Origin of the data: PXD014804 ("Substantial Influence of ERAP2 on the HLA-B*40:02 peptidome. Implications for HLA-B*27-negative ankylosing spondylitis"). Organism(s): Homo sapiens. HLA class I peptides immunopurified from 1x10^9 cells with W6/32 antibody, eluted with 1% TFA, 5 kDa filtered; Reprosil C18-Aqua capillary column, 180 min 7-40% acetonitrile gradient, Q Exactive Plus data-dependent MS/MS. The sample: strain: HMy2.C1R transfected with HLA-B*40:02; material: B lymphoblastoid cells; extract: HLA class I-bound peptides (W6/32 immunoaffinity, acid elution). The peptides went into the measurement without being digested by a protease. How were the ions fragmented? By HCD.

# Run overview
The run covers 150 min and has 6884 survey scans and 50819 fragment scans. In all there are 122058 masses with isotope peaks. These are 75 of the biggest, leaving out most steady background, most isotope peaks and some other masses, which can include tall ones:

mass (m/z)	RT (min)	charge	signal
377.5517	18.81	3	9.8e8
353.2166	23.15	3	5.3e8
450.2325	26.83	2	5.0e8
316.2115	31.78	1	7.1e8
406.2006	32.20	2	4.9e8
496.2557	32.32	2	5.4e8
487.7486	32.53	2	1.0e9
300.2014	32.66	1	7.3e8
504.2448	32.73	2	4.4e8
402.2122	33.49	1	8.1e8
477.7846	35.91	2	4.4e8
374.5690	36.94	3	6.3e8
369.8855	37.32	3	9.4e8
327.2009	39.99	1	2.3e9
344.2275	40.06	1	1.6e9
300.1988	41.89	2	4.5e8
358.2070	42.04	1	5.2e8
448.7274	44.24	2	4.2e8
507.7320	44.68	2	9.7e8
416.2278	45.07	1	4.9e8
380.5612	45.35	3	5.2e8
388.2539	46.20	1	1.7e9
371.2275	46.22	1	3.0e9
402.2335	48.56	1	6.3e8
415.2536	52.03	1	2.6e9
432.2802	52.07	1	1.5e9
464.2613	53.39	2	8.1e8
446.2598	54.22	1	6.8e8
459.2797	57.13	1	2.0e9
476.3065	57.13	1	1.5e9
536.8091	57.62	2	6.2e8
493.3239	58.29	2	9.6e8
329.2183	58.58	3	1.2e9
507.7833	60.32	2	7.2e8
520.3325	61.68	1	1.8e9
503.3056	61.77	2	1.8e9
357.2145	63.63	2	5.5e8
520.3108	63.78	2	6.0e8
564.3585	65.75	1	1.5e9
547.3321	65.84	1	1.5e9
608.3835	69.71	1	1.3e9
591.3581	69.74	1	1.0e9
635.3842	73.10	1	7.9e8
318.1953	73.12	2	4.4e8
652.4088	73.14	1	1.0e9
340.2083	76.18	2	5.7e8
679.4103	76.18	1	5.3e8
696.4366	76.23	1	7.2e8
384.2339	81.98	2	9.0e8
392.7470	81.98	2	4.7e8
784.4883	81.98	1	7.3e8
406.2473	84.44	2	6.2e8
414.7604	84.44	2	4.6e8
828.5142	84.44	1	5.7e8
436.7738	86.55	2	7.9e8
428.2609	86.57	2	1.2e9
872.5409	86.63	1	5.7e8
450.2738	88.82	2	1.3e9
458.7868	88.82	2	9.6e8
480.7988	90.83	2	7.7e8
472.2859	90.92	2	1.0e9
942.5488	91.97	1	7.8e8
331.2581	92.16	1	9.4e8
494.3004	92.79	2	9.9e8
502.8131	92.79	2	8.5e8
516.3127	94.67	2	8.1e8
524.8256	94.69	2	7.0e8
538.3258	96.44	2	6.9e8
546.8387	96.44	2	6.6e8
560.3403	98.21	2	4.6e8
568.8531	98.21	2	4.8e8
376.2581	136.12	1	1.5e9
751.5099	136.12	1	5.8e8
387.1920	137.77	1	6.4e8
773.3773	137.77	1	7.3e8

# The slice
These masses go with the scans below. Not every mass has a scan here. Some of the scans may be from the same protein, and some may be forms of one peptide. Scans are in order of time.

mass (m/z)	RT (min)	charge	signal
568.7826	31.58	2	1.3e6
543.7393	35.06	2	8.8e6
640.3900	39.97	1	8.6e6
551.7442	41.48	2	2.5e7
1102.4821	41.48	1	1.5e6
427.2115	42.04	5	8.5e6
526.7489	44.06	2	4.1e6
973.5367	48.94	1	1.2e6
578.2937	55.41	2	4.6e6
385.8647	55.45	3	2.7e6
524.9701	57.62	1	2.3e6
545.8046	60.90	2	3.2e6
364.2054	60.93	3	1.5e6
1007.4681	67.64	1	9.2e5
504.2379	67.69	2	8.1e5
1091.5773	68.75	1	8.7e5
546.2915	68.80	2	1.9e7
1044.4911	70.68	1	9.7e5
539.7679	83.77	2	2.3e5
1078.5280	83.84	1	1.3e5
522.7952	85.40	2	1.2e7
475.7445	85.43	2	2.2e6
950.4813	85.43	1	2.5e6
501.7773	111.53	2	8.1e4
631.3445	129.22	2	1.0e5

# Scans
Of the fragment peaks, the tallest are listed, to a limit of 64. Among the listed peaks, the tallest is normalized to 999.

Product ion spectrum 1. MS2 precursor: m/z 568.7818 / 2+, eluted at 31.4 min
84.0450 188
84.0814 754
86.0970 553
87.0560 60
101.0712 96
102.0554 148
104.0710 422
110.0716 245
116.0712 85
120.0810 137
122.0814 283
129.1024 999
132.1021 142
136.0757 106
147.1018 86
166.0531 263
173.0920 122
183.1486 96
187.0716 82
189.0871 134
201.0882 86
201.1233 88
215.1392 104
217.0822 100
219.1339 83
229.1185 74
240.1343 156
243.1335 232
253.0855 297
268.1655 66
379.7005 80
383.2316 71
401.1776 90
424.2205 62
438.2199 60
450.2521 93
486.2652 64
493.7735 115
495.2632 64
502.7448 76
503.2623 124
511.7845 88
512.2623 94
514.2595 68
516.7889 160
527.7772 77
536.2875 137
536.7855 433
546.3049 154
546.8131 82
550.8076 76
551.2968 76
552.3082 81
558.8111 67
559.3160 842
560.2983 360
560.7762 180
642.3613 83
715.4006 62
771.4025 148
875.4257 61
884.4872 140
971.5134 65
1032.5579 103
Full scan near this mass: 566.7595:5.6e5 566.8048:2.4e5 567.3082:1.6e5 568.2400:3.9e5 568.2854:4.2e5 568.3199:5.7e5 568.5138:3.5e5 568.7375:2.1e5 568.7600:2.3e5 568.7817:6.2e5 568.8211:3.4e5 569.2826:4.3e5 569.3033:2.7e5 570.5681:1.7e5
Peak labels: imm(E-H2O) = 84.0450, imm(K-NH3) = 84.0814, imm(L/I) = 86.0970, imm(E) = 102.0554, y1 = 166.0531, y2-CH4SO = 189.0871, y2 = 253.0855, b3 = 401.1776, b8++ = 486.2652, b4 = 514.2595, precursor-CH4SO++ = 536.7855, b5 = 642.3613, b6 = 771.4025, b7 = 884.4872, b8 = 971.5134
Call: REDIKEISM[Oxidation]
Match confidence: 99%

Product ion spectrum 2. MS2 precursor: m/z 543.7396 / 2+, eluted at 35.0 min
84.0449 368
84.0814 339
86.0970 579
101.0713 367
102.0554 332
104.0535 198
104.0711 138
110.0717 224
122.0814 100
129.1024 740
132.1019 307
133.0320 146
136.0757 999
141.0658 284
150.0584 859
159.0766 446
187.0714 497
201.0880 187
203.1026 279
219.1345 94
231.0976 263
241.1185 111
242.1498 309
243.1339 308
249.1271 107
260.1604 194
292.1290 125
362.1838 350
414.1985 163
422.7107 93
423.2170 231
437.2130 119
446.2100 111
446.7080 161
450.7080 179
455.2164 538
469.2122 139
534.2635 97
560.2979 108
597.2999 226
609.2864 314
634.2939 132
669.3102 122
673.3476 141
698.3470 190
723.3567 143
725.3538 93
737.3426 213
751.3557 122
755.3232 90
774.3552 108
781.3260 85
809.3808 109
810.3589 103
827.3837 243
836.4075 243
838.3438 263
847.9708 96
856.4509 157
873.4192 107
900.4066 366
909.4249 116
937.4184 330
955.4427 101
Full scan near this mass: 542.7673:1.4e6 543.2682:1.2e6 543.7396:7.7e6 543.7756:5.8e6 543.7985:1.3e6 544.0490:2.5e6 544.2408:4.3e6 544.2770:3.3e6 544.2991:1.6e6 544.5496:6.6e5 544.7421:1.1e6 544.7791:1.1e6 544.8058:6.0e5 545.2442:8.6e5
Peak labels: imm(E-H2O) = 84.0449, imm(Q) = 101.0713, imm(E) = 102.0554, imm(M) = 104.0535, imm(Y) = 136.0757, y1 = 150.0584, a2 = 159.0766, b2 = 187.0714, y2 = 249.1271, y7++ = 450.7080, b8++ = 469.2122, y5 = 609.2864, b5 = 634.2939, y6-CH4SO = 673.3476, y6 = 737.3426, b7-CH4SO = 774.3552, b6 = 781.3260, a7 = 810.3589, y7-CH4SO = 836.4075, b7 = 838.3438, b8-CH4SO = 873.4192, y7 = 900.4066, a8 = 909.4249, b8 = 937.4184
Call: GEYQRM[Oxidation]GVM
Match confidence: 99%

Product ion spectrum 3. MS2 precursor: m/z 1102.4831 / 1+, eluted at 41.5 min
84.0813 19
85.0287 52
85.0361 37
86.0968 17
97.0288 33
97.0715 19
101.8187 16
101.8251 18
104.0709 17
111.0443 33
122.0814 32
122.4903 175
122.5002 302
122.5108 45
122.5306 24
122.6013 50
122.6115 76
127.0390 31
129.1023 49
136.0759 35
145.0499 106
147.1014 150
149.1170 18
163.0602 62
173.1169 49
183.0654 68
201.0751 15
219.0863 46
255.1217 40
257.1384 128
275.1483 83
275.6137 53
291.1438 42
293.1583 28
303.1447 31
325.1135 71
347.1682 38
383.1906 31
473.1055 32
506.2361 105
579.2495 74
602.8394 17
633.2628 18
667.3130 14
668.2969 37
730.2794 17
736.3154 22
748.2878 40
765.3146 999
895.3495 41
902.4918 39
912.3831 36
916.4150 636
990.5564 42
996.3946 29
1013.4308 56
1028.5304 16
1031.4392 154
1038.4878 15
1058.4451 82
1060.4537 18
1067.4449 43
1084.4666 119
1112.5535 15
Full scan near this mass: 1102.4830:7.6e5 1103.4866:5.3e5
Peak labels: imm(Y) = 136.0759, b4 = 506.2361, b6-NH3 = 633.2628, b7-NH3 = 748.2878, b7 = 765.3146, b8-NH3 = 895.3495, b8 = 912.3831, y8 = 916.4150, b9 = 1013.4308, precursor-H2O = 1084.4666
Call: GEYRGSDFTA
Match confidence: 99%

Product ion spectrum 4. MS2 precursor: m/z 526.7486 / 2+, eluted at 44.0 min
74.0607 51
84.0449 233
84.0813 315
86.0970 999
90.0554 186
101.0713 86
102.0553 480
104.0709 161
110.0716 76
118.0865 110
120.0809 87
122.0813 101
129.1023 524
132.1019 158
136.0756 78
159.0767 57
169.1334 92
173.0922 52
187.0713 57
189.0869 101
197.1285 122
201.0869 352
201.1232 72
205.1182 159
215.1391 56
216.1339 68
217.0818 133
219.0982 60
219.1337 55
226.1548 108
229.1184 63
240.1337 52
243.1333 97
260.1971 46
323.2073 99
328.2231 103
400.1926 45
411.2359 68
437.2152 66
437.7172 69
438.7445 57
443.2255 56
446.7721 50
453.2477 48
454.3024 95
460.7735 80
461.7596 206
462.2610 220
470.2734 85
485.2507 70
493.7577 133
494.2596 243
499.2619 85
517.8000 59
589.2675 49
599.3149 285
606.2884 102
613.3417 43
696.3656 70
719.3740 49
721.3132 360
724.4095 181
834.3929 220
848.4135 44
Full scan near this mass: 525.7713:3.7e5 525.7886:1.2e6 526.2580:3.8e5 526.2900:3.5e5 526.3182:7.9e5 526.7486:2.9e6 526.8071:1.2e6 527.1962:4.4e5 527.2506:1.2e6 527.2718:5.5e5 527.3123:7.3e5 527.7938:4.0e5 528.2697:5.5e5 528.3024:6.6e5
Peak labels: imm(E-H2O) = 84.0449, imm(K-NH3) = 84.0813, imm(L/I) = 86.0970, y1 = 90.0554, imm(E) = 102.0553, imm(Y) = 136.0756, y2-H2O = 201.0869, y2 = 219.0982, b2-H2O = 240.1337, b4 = 443.2255, b5-NH3 = 589.2675, b5 = 606.2884, b6 = 721.3132, b7 = 834.3929
Call: KENAYDLEA
Match confidence: 99%

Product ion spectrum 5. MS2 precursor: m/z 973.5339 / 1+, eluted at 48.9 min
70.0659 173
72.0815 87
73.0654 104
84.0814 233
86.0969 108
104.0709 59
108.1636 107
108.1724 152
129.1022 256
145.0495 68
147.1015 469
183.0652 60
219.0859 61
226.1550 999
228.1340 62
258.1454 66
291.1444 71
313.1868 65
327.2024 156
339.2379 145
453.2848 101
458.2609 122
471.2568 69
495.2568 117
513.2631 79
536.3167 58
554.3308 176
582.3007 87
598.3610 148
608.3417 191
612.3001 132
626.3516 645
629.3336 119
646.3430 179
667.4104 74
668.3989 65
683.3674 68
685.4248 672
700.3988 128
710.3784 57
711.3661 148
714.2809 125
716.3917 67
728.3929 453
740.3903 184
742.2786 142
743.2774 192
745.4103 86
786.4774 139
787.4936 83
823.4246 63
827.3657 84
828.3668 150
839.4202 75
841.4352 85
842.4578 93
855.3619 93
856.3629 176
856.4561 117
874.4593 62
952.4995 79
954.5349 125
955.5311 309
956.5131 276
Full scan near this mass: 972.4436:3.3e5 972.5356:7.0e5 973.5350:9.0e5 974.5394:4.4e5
Peak labels: imm(V) = 72.0815, imm(K-NH3) = 84.0814, imm(L/I) = 86.0969, y2-H2O = 228.1340, b2 = 258.1454, y3-H2O = 327.2024, b4 = 458.2609, b6-NH3 = 612.3001, b6 = 629.3336, a7 = 700.3988, b7-H2O = 710.3784, b7-NH3 = 711.3661, y7 = 716.3917, b7 = 728.3929, b8-NH3 = 839.4202, b8 = 856.4561, precursor-H2O = 955.5311, precursor-NH3 = 956.5131
Call: KESIGNVQV
Match confidence: 99%
Apparently also in the isolation window: GETPKINTL, charge 1, m/z 972.54; its peaks: b6 = 626.3516, y6 = 685.4248, b7 = 740.3903, y7 = 786.4774

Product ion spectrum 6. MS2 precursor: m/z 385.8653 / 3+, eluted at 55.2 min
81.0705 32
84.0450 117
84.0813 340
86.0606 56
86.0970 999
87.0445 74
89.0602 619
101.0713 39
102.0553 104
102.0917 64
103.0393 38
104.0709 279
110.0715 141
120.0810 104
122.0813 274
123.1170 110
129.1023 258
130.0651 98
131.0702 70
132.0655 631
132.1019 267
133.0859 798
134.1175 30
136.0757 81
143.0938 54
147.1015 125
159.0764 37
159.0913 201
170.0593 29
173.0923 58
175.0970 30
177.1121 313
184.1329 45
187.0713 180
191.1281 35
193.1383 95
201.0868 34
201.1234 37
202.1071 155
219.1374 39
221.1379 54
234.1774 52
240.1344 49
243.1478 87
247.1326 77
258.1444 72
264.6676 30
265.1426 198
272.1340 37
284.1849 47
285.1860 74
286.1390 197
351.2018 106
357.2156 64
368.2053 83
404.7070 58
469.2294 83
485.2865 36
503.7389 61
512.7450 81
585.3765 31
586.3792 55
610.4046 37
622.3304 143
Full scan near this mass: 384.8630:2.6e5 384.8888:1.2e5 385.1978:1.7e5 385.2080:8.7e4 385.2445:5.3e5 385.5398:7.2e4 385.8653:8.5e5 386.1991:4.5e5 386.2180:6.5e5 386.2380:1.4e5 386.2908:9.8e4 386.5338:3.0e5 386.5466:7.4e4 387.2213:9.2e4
Peak labels: imm(E-H2O) = 84.0450, imm(K-NH3) = 84.0813, imm(L/I) = 86.0970, imm(Q) = 101.0713, imm(E) = 102.0553, imm(H) = 110.0715, y1 = 132.1019, imm(W) = 159.0913, y2-H2O = 201.1234, b3 = 357.2156, b6++ = 404.7070, b7++ = 469.2294, b8-H2O++ = 503.7389, b8++ = 512.7450, b5 = 622.3304
Call: KDIQHWESL
Match confidence: 99%

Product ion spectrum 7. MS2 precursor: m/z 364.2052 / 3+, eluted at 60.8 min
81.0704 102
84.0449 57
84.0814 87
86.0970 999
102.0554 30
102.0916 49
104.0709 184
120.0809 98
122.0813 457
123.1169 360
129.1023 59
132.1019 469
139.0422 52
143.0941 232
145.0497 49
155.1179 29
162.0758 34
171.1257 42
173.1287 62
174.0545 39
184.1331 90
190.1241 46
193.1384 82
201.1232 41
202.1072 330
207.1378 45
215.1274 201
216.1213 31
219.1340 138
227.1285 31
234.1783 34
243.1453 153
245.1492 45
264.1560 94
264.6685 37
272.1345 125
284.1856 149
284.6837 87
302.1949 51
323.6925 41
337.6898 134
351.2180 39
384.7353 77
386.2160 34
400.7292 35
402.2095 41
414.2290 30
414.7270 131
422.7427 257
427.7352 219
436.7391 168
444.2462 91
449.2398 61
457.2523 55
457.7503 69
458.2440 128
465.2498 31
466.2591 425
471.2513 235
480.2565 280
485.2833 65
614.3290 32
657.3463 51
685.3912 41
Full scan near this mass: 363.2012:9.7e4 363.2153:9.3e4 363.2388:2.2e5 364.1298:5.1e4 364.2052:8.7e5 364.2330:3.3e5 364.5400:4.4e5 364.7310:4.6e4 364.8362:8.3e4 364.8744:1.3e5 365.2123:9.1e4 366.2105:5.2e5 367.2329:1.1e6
Peak labels: imm(L/I) = 86.0970, imm(F) = 120.0809, y1 = 132.1019, y2-H2O = 201.1232, y2 = 219.1340, b4++ = 264.1560, b2 = 272.1345, b5++ = 337.6898, b6++ = 386.2160, b7-H2O++ = 427.7352, b7++ = 436.7391, b8-H2O++ = 471.2513, b8++ = 480.2565, b5-NH3 = 657.3463
Call: RDVRFPTSL
Match confidence: 99%

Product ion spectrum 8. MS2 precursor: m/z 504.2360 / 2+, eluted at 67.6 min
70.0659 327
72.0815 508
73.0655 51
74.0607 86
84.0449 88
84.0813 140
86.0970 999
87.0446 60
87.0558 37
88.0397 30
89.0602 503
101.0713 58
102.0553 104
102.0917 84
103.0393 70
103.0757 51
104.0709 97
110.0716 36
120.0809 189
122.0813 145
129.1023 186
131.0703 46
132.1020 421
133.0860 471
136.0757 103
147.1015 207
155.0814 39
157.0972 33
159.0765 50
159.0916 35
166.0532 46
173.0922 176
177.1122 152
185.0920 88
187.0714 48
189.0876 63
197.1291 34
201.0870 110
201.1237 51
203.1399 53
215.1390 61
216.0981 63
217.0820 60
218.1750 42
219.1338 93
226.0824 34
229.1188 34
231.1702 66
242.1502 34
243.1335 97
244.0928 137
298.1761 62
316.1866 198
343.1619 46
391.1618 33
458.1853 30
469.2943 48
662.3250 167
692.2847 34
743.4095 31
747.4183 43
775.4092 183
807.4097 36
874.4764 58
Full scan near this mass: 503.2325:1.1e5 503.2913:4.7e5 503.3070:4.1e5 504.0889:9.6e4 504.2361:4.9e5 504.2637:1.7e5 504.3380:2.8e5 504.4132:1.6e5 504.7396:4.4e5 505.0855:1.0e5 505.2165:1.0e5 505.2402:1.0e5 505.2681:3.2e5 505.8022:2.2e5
Peak labels: imm(P) = 70.0659, imm(V) = 72.0815, imm(E-H2O) = 84.0449, imm(L/I) = 86.0970, a1 = 87.0558, imm(D) = 88.0397, imm(E) = 102.0553, y1 = 132.1020, imm(Y) = 136.0757, int(PS-CO) = 157.0972, int(PS) = 185.0920, y2-H2O = 201.1237, a2 = 216.0981, y2 = 219.1338, b2-H2O = 226.0824, int(EV) = 229.1188, b2 = 244.0928, y3-H2O = 298.1761, y3 = 316.1866, b3 = 343.1619, b4 = 458.1853, b6 = 692.2847
Call: NEVDYAPSL
Match confidence: 99%

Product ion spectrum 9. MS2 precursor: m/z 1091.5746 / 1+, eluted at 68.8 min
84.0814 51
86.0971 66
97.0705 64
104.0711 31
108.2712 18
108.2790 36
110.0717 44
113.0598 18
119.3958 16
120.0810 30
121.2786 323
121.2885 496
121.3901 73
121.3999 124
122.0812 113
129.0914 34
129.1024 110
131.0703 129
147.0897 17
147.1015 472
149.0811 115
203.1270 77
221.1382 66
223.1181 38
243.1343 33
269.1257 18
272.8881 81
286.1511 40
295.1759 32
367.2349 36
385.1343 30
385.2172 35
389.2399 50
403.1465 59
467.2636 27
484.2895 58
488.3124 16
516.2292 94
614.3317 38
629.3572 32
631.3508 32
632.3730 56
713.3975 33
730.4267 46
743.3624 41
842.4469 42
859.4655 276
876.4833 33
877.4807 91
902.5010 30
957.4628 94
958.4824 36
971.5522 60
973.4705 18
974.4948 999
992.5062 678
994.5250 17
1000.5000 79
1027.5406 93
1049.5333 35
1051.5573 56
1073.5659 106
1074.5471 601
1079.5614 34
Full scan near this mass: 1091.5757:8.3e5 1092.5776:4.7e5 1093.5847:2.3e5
Peak labels: imm(F) = 120.0810, b2 = 286.1511, b3 = 385.2172, b4-NH3 = 467.2636, b4 = 484.2895, b5-NH3 = 614.3317, b5 = 631.3508, b6-NH3 = 713.3975, b6 = 730.4267, b7-NH3 = 842.4469, b7 = 859.4655, b8-NH3 = 957.4628, b8 = 974.4948, precursor-H2O = 1073.5659, precursor-NH3 = 1074.5471
Call: REVVFVEDV
Match confidence: 99%

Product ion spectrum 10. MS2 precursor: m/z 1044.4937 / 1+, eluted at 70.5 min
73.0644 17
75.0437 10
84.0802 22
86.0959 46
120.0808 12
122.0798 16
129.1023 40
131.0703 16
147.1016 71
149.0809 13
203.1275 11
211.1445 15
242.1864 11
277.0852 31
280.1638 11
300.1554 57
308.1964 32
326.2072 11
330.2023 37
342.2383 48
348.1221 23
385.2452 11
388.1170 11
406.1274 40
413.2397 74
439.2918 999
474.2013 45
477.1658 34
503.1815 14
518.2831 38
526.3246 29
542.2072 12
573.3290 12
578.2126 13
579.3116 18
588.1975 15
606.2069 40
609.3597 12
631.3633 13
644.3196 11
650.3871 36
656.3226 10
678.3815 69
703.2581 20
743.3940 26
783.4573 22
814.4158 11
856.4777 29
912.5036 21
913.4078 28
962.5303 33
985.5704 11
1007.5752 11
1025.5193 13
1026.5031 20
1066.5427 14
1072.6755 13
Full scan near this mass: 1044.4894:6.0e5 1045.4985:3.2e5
Peak labels: imm(L/I) = 86.0959, int(PL) = 211.1445, int(EM[Oxidation]) = 277.0852, int(PPL) = 308.1964, y3 = 342.2383, b3 = 348.1221, int(EM[Oxidation]E-H2O) = 388.1170, int(EM[Oxidation]E) = 406.1274, y4 = 439.2918, b4 = 477.1658, int(M[Oxidation]EEP) = 503.1815, b5-CH4SO = 542.2072, a5 = 578.2126, b5-H2O = 588.1975, b5 = 606.2069, b6 = 703.2581
Call: AEM[Oxidation]EEPPLL
Match confidence: 99%

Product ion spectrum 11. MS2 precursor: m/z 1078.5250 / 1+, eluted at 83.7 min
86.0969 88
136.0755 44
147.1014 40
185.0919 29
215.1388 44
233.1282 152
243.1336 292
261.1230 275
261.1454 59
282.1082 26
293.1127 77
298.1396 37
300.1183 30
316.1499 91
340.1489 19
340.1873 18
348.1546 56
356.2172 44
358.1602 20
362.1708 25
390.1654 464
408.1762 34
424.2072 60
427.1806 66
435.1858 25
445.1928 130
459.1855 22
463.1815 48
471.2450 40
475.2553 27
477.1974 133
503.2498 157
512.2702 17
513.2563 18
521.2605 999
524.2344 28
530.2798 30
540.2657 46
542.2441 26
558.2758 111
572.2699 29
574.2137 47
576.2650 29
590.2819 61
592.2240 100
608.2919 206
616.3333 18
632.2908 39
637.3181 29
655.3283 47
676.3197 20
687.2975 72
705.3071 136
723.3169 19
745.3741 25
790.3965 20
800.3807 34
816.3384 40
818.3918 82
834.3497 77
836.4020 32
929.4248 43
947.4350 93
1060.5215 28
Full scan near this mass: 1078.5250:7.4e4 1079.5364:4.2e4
Peak labels: imm(L/I) = 86.0969, imm(Y) = 136.0755, int(SP) = 185.0919, a2 = 215.1388, int(PY-CO) = 233.1282, b2 = 243.1336, int(PY) = 261.1230, y2 = 261.1454, int(DSP-H2O) = 282.1082, int(YE) = 293.1127, int(IDS-H2O) = 298.1396, int(DSP) = 300.1183, int(IDS) = 316.1499, int(EID-H2O) = 340.1489, int(SPY) = 348.1546, b3 = 356.2172, int(EID) = 358.1602, int(PYE) = 390.1654, y3 = 424.2072, int(EIDS) = 445.1928, int(DSPY) = 463.1815, b4 = 471.2450, int(SPYE) = 477.1974, y4-H2O = 503.2498, y4 = 521.2605, a5 = 530.2798, b5-H2O = 540.2657, b5 = 558.2758, y5-H2O = 590.2819, y5 = 608.2919, b6-H2O = 637.3181, b6 = 655.3283, y6-H2O = 705.3071, y6 = 723.3169, a7 = 790.3965, b7-H2O = 800.3807, b7 = 818.3918, y7 = 836.4020, b8-H2O = 929.4248, b8 = 947.4350, precursor-H2O = 1060.5215
Call: IEIDSPYEI
Match confidence: 99%

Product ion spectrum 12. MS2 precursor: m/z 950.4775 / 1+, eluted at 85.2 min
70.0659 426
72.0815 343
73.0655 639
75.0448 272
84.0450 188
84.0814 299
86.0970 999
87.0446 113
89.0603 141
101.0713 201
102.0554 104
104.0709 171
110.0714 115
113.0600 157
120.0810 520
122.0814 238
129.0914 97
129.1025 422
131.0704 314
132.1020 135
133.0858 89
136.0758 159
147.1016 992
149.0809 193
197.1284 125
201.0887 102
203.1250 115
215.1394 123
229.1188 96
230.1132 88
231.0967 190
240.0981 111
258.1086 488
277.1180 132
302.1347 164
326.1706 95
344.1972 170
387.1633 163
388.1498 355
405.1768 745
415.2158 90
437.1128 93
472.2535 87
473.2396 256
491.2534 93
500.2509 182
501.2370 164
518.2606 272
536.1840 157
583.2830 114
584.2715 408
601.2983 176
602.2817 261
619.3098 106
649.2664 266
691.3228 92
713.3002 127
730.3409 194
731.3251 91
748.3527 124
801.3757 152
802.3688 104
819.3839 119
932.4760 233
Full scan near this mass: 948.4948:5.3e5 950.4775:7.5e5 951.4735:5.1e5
Peak labels: imm(E-H2O) = 84.0450, imm(L/I) = 86.0970, a1 = 101.0713, imm(E) = 102.0554, imm(F) = 120.0810, y1 = 132.1020, a2 = 230.1132, b2 = 258.1086, int(TEA) = 302.1347, b3 = 405.1768, y4-H2O = 415.2158, int(EFLT) = 491.2534, b4-H2O = 500.2509, b4-NH3 = 501.2370, b4 = 518.2606, b5-H2O = 601.2983, b5-NH3 = 602.2817, b5 = 619.3098, b6-H2O = 730.3409, b6-NH3 = 731.3251, b6 = 748.3527, b7-H2O = 801.3757, b7-NH3 = 802.3688, b7 = 819.3839, precursor-H2O = 932.4760
Call: QEFLTEAL
Match confidence: 90%

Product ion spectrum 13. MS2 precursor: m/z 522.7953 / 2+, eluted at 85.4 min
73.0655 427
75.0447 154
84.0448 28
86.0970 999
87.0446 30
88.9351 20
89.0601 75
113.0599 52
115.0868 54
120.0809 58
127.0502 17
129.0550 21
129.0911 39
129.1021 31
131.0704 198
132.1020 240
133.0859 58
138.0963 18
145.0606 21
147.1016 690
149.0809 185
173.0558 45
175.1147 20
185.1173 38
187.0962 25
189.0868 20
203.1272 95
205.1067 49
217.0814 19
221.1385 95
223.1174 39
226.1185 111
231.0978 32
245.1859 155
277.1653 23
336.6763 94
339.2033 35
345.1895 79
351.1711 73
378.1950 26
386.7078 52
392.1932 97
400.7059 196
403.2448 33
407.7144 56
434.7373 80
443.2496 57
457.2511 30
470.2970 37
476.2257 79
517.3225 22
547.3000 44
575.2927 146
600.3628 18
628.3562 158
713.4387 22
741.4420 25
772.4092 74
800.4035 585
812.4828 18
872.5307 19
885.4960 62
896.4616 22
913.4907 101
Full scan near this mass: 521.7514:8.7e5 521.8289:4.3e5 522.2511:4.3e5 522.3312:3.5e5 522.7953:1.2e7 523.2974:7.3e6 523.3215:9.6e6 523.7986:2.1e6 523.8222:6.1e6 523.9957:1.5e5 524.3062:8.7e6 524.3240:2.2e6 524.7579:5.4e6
Peak labels: imm(Q-NH3) = 84.0448, imm(L/I) = 86.0970, imm(F) = 120.0809, y1 = 132.1020, a2 = 145.0606, b2 = 173.0558, int(PQ) = 226.1185, y2 = 245.1859, b6++ = 336.6763, int(PQI) = 339.2033, b7-NH3++ = 392.1932, b7++ = 400.7059, int(FRV) = 403.2448, b8++ = 457.2511, y4 = 470.2970, b4 = 476.2257, a5 = 547.3000, b5 = 575.2927, a7 = 772.4092, b7 = 800.4035, y7 = 872.5307, a8 = 885.4960, b8-NH3 = 896.4616, b8 = 913.4907
Call: GDFRVPQIL
Match confidence: 99%

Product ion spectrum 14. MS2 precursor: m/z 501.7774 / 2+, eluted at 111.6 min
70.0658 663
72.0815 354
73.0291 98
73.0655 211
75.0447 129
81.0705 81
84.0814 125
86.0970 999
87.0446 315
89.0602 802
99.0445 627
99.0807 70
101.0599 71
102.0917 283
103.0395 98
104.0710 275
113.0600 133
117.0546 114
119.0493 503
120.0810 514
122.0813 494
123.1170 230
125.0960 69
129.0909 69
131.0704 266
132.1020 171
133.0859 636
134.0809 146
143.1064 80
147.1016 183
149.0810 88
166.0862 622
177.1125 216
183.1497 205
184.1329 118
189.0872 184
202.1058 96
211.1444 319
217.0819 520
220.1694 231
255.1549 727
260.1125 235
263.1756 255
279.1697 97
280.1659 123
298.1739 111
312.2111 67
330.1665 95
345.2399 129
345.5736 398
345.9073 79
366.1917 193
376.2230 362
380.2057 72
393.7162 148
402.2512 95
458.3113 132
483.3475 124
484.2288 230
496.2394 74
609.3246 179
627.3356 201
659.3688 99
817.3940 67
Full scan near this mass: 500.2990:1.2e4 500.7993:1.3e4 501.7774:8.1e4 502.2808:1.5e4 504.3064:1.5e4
Peak labels: imm(P) = 70.0658, imm(L/I) = 86.0970, imm(F) = 120.0810, y1 = 166.0862, a2 = 189.0872, b2 = 217.0819, y2 = 279.1697, int(LPS-H2O) = 280.1659, int(LPS) = 298.1739, b3 = 330.1665, y3 = 376.2230, b5-H2O = 496.2394, b6-H2O = 609.3246, b6 = 627.3356
Call: SELPSLPLF
Match confidence: 99%

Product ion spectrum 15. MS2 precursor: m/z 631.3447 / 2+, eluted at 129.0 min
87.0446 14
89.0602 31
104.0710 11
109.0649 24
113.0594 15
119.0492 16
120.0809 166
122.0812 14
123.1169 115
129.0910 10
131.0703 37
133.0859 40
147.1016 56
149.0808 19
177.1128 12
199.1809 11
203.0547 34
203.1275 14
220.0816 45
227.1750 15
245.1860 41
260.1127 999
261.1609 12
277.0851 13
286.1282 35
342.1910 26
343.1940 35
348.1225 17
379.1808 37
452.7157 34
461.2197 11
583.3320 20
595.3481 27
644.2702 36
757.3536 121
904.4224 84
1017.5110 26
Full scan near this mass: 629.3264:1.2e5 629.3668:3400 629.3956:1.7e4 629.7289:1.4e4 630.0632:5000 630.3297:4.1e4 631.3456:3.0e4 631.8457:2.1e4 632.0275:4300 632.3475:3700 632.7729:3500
Peak labels: imm(F) = 120.0809, y2-H2O = 227.1750, y2 = 245.1860, b2 = 277.0851, b3 = 348.1225, b7 = 644.2702, b8 = 757.3536, b9 = 904.4224, b10 = 1017.5110
Call: M[Oxidation]EAPAAGLFLLL
Match confidence: 99%

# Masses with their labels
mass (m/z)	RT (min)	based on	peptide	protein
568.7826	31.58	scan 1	REDIKEISM[Oxidation]	EXOC6
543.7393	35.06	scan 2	GEYQRM[Oxidation]GVM	RRM2
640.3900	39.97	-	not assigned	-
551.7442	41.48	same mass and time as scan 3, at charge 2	GEYRGSDFTA	TOMM40
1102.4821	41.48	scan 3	GEYRGSDFTA	TOMM40
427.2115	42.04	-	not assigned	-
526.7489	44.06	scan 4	KENAYDLEA	EIF3K
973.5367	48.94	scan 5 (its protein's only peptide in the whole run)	KESIGNVQV	FXR1 (rests on one peptide)
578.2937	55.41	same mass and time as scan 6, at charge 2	KDIQHWESL	RRM2
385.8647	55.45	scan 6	KDIQHWESL	RRM2
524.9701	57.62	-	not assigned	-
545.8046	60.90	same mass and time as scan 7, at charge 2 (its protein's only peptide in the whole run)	RDVRFPTSL	ENOSF1 (rests on one peptide)
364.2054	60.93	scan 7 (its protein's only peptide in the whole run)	RDVRFPTSL	ENOSF1 (rests on one peptide)
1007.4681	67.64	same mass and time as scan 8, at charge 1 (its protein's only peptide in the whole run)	NEVDYAPSL	CDIN1 (rests on one peptide)
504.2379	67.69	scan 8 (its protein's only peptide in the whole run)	NEVDYAPSL	CDIN1 (rests on one peptide)
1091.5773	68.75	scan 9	REVVFVEDV	UBR5
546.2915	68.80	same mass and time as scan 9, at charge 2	REVVFVEDV	UBR5
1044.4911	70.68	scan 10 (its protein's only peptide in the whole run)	AEM[Oxidation]EEPPLL	MTMR2 (rests on one peptide)
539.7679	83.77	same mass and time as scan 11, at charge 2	IEIDSPYEI	RPN1
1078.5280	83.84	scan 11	IEIDSPYEI	RPN1
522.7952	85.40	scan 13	GDFRVPQIL	SC5D
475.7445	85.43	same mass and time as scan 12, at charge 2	QEFLTEAL	RRM2 (or a close relative)
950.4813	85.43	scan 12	QEFLTEAL	RRM2 (or a close relative)
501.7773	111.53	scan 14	SELPSLPLF	AKNA
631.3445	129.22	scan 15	M[Oxidation]EAPAAGLFLLL	RPN1

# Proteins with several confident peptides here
- Scans 2, 6 and 12: 3 peptides of Ribonucleoside-diphosphate reductase subunit M2 (RRM2, P31350). These scans cover residues 111-119, 301-308 and 367-375 of its 389 residues. 1 of the peptides could also come from a close relative.
- Scans 11 and 15: 2 peptides of Dolichyl-diphosphooligosaccharide--protein glycosyltransferase subunit 1 (RPN1, P04843). These scans cover residues 1-12 and 381-389 of its 607 residues.